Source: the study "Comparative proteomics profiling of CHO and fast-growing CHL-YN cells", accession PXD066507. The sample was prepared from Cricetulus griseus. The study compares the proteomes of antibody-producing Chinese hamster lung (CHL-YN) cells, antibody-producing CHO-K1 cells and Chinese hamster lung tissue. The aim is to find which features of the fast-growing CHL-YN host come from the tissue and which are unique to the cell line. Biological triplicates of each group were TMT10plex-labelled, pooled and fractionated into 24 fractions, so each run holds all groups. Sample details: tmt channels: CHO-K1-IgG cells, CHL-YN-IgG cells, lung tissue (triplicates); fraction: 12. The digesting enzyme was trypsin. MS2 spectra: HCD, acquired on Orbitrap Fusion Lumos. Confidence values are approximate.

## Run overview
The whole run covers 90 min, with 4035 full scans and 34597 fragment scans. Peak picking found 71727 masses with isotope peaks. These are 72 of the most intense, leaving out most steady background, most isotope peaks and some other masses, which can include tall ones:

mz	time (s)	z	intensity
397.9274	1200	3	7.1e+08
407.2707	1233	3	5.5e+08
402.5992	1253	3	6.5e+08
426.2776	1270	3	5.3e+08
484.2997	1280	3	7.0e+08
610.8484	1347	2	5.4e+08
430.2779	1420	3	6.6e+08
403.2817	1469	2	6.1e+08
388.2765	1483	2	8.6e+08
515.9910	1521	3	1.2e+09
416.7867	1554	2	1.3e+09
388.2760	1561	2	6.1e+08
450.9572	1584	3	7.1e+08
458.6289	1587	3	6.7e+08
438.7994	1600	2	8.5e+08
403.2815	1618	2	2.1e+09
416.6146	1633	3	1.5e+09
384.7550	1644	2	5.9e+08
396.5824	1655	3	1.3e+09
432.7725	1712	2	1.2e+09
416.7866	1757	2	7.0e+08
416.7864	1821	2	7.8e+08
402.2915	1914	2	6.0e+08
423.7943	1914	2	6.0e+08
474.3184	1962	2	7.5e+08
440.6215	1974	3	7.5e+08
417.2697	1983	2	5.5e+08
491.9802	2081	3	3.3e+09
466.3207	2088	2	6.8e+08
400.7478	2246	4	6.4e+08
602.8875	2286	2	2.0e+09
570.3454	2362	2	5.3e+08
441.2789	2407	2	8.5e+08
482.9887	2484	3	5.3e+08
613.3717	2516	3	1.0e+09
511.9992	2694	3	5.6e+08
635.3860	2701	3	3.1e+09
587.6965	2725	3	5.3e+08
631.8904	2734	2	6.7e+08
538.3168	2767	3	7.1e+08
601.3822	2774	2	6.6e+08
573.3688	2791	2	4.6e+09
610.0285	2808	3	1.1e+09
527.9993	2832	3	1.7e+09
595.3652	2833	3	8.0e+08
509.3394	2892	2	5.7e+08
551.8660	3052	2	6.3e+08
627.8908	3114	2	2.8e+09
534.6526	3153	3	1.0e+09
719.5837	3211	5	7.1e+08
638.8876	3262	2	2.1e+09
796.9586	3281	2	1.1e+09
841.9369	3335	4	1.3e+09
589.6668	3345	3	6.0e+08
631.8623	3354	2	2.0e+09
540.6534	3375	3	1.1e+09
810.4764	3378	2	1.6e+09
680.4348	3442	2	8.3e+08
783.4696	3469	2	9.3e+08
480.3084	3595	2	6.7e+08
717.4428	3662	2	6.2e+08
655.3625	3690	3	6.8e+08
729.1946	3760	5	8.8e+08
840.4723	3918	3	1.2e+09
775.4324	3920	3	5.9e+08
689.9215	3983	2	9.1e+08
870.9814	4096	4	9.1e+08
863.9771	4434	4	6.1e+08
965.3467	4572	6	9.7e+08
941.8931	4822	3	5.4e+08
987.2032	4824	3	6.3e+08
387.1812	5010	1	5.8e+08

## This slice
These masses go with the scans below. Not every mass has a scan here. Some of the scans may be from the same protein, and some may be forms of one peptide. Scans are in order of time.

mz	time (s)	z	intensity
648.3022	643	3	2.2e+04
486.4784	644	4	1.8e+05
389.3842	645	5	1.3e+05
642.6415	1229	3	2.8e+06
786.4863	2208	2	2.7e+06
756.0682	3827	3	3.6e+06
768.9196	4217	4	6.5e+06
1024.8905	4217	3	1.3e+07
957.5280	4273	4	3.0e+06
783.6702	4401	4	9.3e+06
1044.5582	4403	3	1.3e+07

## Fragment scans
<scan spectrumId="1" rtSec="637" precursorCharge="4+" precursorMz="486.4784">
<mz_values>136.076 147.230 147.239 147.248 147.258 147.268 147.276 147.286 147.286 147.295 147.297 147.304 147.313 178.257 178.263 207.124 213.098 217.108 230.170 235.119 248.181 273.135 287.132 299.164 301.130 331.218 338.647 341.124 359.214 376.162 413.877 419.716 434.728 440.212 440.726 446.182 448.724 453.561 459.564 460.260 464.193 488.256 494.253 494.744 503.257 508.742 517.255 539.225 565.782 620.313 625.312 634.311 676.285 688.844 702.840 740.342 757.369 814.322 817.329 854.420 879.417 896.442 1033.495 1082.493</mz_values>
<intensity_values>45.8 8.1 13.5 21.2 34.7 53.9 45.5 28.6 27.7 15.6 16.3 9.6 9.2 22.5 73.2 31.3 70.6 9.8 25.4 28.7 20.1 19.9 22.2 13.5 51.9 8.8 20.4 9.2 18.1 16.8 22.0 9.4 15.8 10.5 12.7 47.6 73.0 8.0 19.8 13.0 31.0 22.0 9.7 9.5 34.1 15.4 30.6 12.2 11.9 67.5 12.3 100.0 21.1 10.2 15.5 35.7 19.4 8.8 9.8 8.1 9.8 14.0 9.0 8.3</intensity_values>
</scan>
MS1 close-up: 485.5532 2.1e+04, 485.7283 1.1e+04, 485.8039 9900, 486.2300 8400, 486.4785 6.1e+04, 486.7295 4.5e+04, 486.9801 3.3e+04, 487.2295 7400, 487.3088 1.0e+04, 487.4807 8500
Candidate peptides:
#1 [TMT6plex]-EEHDRHPHHYYHG (99%)
Source protein: Pre-B-cell leukemia transcription factor-interacting protein 1 isoform X1 (Pbxip1, A0A9J7J9V7)
Fragment matches: b8(2+) at 634.311, b5(2+) at 448.724, y2 at 213.098, imm Y at 136.076, b4 at 740.342, internal HYY at 464.193, b6(2+) at 517.255, cleaved tag at 230.170, b2 at 488.256, y5 at 676.285, y5(2+) at 338.647, b1 at 359.214, y3 at 376.162, b9(2+) at 702.840, b6-NH3(2+) at 508.742, b5 at 896.442, a2 at 460.260, b3 at 625.312, y4 at 539.225, b7(2+) at 565.782, b5-NH3(2+) at 440.212, b5-NH3 at 879.417, b6 at 1033.495, a1 at 331.218

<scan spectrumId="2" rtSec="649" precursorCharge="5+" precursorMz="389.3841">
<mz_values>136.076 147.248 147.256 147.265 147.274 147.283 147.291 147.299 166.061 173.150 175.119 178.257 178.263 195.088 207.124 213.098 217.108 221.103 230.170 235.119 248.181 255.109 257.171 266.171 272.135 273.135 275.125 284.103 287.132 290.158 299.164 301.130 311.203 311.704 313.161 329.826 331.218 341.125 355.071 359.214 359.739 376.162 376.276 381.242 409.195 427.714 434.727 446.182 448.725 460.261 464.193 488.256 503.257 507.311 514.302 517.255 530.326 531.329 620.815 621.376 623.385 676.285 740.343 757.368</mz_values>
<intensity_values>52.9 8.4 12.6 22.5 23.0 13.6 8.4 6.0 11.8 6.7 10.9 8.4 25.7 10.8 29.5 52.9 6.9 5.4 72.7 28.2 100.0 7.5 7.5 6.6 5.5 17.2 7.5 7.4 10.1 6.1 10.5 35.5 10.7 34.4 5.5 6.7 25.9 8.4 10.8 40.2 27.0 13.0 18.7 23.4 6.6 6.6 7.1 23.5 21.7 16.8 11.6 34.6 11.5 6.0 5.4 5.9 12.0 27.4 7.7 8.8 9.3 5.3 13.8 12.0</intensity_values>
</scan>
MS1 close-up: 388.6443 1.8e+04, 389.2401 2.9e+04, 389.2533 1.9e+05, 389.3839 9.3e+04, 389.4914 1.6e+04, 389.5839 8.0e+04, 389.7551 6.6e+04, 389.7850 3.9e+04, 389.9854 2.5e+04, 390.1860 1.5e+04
The same neutral mass as scan 1, at another charge and at about the same time. Shared peaks include that scan's b1, b2, b4, b5(2+), b6(2+), y2, y3 and y5.
Candidate peptides:
#1 [TMT6plex]-EEHDRHPHHYYHG (99%)
Source protein: Pre-B-cell leukemia transcription factor-interacting protein 1 isoform X1 (Pbxip1, A0A9J7J9V7)
Fragment matches: cleaved tag at 230.170, imm Y at 136.076, y2 at 213.098, b1 at 359.214, b2 at 488.256, a1 at 331.218, b5(2+) at 448.725, a2 at 460.261, b4 at 740.343, y3 at 376.162, internal HYY at 464.193, y2-H2O at 195.088, internal HDR at 409.195, b6(2+) at 517.255, b3(2+) at 313.161, y5 at 676.285

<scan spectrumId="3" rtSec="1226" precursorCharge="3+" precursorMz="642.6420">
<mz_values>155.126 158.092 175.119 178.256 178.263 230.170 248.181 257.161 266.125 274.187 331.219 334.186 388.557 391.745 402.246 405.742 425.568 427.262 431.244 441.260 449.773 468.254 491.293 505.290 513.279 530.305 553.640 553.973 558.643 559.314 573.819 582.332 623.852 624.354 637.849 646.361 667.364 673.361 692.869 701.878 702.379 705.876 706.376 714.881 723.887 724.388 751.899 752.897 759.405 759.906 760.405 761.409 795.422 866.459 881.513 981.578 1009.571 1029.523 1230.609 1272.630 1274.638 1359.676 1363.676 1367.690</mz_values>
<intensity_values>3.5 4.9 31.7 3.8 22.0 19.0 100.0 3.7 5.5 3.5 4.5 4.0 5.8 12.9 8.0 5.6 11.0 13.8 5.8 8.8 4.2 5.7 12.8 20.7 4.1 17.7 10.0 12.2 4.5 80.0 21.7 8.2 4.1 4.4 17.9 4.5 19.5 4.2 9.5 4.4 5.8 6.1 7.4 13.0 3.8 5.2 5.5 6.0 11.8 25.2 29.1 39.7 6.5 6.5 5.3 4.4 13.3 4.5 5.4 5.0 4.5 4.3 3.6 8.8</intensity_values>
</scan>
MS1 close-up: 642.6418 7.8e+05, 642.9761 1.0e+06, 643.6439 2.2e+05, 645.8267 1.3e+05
Candidate peptides: unidentified

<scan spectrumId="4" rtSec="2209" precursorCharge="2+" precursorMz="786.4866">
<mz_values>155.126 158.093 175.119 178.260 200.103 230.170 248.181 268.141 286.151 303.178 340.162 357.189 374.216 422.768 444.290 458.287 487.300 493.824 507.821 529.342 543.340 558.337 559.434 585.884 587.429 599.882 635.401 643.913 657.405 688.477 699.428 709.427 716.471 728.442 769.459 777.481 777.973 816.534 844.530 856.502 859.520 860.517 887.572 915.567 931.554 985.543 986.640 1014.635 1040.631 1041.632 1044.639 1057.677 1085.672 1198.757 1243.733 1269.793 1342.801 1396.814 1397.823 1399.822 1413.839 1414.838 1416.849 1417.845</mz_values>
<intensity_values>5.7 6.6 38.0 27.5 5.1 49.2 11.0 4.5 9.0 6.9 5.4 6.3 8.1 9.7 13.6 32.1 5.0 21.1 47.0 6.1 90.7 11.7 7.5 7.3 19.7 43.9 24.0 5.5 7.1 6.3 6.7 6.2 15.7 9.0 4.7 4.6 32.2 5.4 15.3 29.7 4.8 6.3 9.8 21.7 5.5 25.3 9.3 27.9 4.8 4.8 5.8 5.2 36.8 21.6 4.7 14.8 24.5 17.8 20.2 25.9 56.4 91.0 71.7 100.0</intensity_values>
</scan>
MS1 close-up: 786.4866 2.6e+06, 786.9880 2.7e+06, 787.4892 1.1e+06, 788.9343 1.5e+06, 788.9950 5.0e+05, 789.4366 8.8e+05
Candidate peptides:
#1 [TMT6plex]-K[TMT6plex]EQAVALAQR (99%)
Source protein: Succinate--CoA ligase [ADP-forming] subunit beta, mitochondrial (Sucla2, A0A3L7GQL3)
Fragment matches: b6(2+) at 543.340, cleaved tag at 230.170, b5(2+) at 507.821, b7(2+) at 599.882, y1 at 175.119, b6 at 1085.672, precursor-NH3(2+) at 777.973, y8 at 856.502, b5 at 1014.635, y9 at 985.543, b8(2+) at 635.401, b4 at 915.567, b7 at 1198.757, b1 at 587.429, b2 at 716.471, b3 at 844.530, b8 at 1269.793, y5 at 558.337, a4 at 887.572, a5 at 986.640, y2-NH3 at 286.151, y7 at 728.442, y3 at 374.216, a1 at 559.434, y6 at 657.405, y2 at 303.178, b9(2+) at 699.428, y1-NH3 at 158.093, y3-NH3 at 357.189, a2 at 688.477, a3 at 816.534, a6 at 1057.677, internal QA at 200.103, y4 at 487.300, precursor-H2O(2+) at 777.481

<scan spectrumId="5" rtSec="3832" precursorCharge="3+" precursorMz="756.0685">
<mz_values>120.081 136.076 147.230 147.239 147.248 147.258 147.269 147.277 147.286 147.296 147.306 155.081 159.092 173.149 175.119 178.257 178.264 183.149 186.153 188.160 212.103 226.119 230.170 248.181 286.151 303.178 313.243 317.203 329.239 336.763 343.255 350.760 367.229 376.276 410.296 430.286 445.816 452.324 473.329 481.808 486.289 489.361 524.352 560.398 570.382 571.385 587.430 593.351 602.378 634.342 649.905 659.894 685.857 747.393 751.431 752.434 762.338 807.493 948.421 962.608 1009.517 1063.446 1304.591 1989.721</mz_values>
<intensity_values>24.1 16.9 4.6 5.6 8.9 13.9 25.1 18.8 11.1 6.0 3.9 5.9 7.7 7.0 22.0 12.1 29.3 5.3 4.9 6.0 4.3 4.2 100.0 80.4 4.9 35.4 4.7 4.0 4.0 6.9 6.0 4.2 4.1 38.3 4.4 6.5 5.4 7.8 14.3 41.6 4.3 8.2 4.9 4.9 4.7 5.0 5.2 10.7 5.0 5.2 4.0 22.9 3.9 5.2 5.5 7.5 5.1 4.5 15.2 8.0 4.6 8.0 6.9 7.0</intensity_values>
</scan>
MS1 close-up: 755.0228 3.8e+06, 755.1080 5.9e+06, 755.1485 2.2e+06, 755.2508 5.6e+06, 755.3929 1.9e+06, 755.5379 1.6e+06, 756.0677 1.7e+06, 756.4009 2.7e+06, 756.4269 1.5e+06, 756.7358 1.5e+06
Candidate peptides:
#1 [TMT6plex]-K[TMT6plex]IFDLQDWSQEDQR (99%)
Source protein: Succinate--CoA ligase [ADP-forming] subunit beta, mitochondrial (Sucla2, A0A3L7GQL3)
Fragment matches: cleaved tag at 230.170, b4(2+) at 481.808, y2 at 303.178, imm F at 120.081, b7(2+) at 659.894, y1 at 175.119, y7 at 948.421, b4 at 962.608, y8 at 1063.446, imm W at 159.092, y10 at 1304.591, b1 at 587.430, y6 at 762.338, b6(2+) at 602.378, y2-NH3 at 286.151, b2(2+) at 350.760

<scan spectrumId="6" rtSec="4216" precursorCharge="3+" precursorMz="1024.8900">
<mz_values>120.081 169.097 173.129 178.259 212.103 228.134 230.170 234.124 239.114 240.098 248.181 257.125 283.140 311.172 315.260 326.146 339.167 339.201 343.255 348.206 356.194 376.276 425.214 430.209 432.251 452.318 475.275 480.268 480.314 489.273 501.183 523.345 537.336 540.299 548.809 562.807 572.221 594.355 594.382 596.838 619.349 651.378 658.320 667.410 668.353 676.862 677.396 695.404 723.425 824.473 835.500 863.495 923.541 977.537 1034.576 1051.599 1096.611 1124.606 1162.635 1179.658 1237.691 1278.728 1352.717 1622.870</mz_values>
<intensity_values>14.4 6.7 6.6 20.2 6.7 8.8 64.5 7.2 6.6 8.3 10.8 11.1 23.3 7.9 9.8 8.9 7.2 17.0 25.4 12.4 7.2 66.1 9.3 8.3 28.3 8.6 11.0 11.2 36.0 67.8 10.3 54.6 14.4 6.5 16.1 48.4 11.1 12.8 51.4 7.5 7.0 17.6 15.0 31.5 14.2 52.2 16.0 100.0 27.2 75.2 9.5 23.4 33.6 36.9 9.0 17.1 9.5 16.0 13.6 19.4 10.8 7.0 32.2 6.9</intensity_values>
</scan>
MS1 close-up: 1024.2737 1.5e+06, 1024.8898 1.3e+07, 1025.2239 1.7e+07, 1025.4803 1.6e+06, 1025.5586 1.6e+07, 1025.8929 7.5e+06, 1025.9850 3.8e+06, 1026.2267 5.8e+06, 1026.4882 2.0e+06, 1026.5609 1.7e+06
Candidate peptides:
#1 [TMT6plex]-LHGGTPANFLDVGGGATVQQVTEAFK[TMT6plex] (99%)
Source protein: Succinate--CoA ligase [ADP-forming] subunit beta, mitochondrial (Sucla2, A0A3L7GQL3)
Fragment matches: b5 at 695.404, y5 at 824.473, b8(2+) at 489.273, y1 at 376.276, cleaved tag at 230.170, y2 at 523.345, b11(2+) at 676.862, y3 at 594.382, b9(2+) at 562.807, b8 at 977.537, b2 at 480.314, y6 at 923.541, b11 at 1352.717, a5 at 667.410, b7(2+) at 432.251, y4 at 723.425, b1 at 343.255, b7 at 863.495, internal PAN at 283.140, y8 at 1179.658, y7 at 1051.599, b5-H2O(2+) at 339.201, b9 at 1124.606, b5-H2O at 677.396, internal PANFLD at 658.320, b3 at 537.336, imm F at 120.081, b11-NH3(2+) at 668.353, y8-NH3 at 1162.635, b4 at 594.355, b5(2+) at 348.206, b8-H2O(2+) at 480.268, internal QQ at 257.125, b10 at 1237.691, a1 at 315.260, a7 at 835.500, a9 at 1096.611, y7-NH3 at 1034.576, internal VQ at 228.134, a2 at 452.318, internal PANF at 430.209, internal VQQ at 356.194, y9 at 1278.728, b10(2+) at 619.349, internal PA at 169.097

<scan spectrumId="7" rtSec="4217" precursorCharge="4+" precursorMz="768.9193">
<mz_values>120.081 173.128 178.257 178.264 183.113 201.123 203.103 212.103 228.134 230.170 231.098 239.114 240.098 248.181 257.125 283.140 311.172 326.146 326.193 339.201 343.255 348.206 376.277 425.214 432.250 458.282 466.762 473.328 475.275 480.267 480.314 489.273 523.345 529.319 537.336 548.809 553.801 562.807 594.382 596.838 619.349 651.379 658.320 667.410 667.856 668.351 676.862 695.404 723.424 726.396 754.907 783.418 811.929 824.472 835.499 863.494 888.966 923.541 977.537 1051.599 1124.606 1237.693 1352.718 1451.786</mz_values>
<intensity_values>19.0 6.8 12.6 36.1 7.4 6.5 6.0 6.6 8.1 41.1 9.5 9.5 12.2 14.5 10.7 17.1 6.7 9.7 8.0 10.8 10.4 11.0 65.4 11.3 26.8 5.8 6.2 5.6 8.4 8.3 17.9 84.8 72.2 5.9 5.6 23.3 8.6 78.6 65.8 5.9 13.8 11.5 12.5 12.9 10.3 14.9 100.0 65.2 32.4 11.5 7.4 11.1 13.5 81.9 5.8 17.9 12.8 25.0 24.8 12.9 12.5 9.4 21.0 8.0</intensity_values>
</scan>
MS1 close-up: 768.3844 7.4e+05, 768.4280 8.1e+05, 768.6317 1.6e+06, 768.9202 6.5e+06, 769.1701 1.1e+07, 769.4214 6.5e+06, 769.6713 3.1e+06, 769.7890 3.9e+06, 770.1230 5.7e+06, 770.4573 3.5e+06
The same neutral mass as scan 6, at another charge and at about the same time. Recurring here: that scan's b11(2+), y1, y2, y3, y4, y5, y6 and y7.
Candidate peptides:
#1 [TMT6plex]-LHGGTPANFLDVGGGATVQQVTEAFK[TMT6plex] (99%)
Source protein: Succinate--CoA ligase [ADP-forming] subunit beta, mitochondrial (Sucla2, A0A3L7GQL3)
Fragment matches: b11(2+) at 676.862, b8(2+) at 489.273, y5 at 824.472, b9(2+) at 562.807, y2 at 523.345, y3 at 594.382, y1 at 376.277, b5 at 695.404, cleaved tag at 230.170, y4 at 723.424, b7(2+) at 432.250, y6 at 923.541, b8 at 977.537, b11 at 1352.718, imm F at 120.081, b7 at 863.494, b2 at 480.314, internal PAN at 283.140, b11-NH3(2+) at 668.351, b10(2+) at 619.349, b15(2+) at 811.929, y7 at 1051.599, a5 at 667.410, b17-H2O(2+) at 888.966, b9 at 1124.606, internal PANFLD at 658.320, b12(2+) at 726.396, b14(2+) at 783.418, b5(2+) at 348.206, b5-H2O(2+) at 339.201, internal QQ at 257.125, b1 at 343.255, b11-H2O(2+) at 667.856, internal TE at 231.098, b10 at 1237.693, b9-H2O(2+) at 553.801, b8-H2O(2+) at 480.267, internal VQ at 228.134, b12 at 1451.786, internal TV-H2O at 183.113, b13(2+) at 754.907, internal TV-CO at 173.128, internal TV at 201.123, internal TE-CO at 203.103, a7 at 835.499, b3 at 537.336

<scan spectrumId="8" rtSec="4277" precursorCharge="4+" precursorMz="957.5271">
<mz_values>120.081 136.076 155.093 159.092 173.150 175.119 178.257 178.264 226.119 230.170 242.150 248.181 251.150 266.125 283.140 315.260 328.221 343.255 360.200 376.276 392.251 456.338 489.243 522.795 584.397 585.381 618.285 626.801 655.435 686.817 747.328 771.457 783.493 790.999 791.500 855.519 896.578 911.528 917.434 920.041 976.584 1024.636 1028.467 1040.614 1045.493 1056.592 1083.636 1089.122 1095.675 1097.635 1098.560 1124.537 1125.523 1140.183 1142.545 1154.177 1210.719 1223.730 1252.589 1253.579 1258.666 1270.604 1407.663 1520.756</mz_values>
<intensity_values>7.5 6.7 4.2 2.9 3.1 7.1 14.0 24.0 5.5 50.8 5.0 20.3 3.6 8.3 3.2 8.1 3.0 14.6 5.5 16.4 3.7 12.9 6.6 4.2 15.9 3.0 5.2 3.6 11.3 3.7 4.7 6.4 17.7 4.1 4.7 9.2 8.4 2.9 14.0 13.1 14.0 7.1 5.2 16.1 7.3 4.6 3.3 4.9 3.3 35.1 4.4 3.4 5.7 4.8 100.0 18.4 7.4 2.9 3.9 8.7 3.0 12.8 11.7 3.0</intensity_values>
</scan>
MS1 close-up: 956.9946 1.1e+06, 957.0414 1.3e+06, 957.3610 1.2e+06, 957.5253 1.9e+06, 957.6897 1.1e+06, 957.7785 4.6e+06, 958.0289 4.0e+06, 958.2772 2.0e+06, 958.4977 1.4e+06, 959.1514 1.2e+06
Candidate peptides:
#1 [TMT6plex]-LLQAQLQAQK[TMT6plex]EELQNLLHQPQGLEEENAR (99%)
Source protein: Pre-B-cell leukemia transcription factor-interacting protein 1 isoform X1 (Pbxip1, A0A9J7J9V7)
Fragment matches: y10 at 1142.545, cleaved tag at 230.170, b15(2+) at 1097.635, b16(2+) at 1154.177, b5 at 783.493, b14(2+) at 1040.614, b3 at 584.397, b1 at 343.255, y8 at 917.434, b13(2+) at 976.584, b12(2+) at 920.041, b2 at 456.338, y11 at 1270.604, y12 at 1407.663, b4 at 655.435, b11(2+) at 855.519, y11-NH3 at 1253.579, b6 at 896.578, internal HQ at 266.125, a1 at 315.260, b17(2+) at 1210.719, y9 at 1045.493, y1 at 175.119, b7 at 1024.636, y4 at 489.243, y10-NH3 at 1125.523, y3 at 360.200, internal QP at 226.119, y5 at 618.285, y9-NH3 at 1028.467, internal LQ at 242.150, b15-NH3(2+) at 1089.122, b10(2+) 13C at 791.500, y6 at 747.328, b10(2+) at 790.999, y11-H2O at 1252.589, y11-H2O(2+) at 626.801, internal LH at 251.150, y10-H2O at 1124.537, b8 at 1095.675, internal PQG at 283.140, y13 at 1520.756, b12-NH3(2+) at 911.528, b9 at 1223.730

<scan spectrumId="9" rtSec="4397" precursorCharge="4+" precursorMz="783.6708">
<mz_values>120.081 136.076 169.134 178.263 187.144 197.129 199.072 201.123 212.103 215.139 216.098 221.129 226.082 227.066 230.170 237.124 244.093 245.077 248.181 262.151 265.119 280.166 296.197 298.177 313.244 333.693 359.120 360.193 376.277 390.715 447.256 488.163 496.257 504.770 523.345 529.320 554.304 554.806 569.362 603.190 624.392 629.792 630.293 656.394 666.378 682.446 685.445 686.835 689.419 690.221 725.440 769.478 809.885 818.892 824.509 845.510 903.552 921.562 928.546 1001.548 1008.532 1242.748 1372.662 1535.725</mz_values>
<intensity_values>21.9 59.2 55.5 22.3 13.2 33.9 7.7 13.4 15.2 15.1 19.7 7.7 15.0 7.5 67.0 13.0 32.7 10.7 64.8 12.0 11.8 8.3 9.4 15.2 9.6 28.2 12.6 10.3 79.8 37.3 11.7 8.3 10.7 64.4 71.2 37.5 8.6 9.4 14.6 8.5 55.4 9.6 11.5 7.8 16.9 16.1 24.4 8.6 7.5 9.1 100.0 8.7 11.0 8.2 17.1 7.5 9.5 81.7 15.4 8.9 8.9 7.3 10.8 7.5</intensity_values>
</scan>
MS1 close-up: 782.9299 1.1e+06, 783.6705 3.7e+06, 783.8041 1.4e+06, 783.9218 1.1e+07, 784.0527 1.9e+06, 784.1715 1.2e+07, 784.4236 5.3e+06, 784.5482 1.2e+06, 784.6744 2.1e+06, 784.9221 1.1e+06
Candidate peptides:
#1 NEDEDSPNK[TMT6plex]LYTLVTYVPVTTFK[TMT6plex] (99%)
Source protein: Large ribosomal subunit protein eL31 (Rpl31, G3HHK3)
Fragment matches: y4 at 725.440, y6 at 921.562, y1 at 376.277, y2 at 523.345, cleaved tag at 230.170, imm Y at 136.076, internal VP-CO at 169.134, y3 at 624.392, internal VP at 197.129, b2 at 244.093, imm F at 120.081, a2 at 216.098, y5 at 824.509, internal PNK[TMT6plex]L at 682.446, y14-H2O(2+) at 928.546, internal PN at 212.103, internal PVT at 298.177, internal TL at 215.139, b2-H2O at 226.082, internal PNK[TMT6plex] at 569.362, internal VT at 201.123, internal TL-CO at 187.144, internal YT-CO at 237.124, b3 at 359.120, internal YT at 265.119, b9(2+) 13C at 630.293, internal ED at 245.077, internal YVP at 360.193, b9(2+) at 629.792, y6-H2O at 903.552, internal VPV at 296.197, b6 at 690.221, b5 at 603.190, b4 at 488.163, internal PVT-H2O at 280.166, internal SPNK[TMT6plex] at 656.394, internal PNK[TMT6plex]LY at 845.510, b2-NH3 at 227.066

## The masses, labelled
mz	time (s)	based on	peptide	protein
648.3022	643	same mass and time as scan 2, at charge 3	[TMT6plex]-EEHDRHPHHYYHG	Pbxip1
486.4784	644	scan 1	[TMT6plex]-EEHDRHPHHYYHG	Pbxip1
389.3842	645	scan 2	[TMT6plex]-EEHDRHPHHYYHG	Pbxip1
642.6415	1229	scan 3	not assigned	-
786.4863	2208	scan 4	[TMT6plex]-K[TMT6plex]EQAVALAQR	Sucla2
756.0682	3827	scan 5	[TMT6plex]-K[TMT6plex]IFDLQDWSQEDQR	Sucla2
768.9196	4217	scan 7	[TMT6plex]-LHGGTPANFLDVGGGATVQQVTEAFK[TMT6plex]	Sucla2
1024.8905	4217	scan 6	[TMT6plex]-LHGGTPANFLDVGGGATVQQVTEAFK[TMT6plex]	Sucla2
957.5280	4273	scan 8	[TMT6plex]-LLQAQLQAQK[TMT6plex]EELQNLLHQPQGLEEENAR	Pbxip1
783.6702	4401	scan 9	NEDEDSPNK[TMT6plex]LYTLVTYVPVTTFK[TMT6plex]	Rpl31
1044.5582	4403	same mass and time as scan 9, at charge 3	NEDEDSPNK[TMT6plex]LYTLVTYVPVTTFK[TMT6plex]	Rpl31

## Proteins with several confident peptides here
- Scans 1, 2 and 8: 2 peptides of Pre-B-cell leukemia transcription factor-interacting protein 1 isoform X1 (Pbxip1, A0A9J7J9V7). These scans cover residues 285-313 and 793-805 of its 805 residues.
- Scans 4, 5, 6 and 7: 3 peptides of Succinate--CoA ligase [ADP-forming] subunit beta, mitochondrial (Sucla2, A0A3L7GQL3). These scans cover residues 216-225, 287-300 and 337-362 of its 463 residues.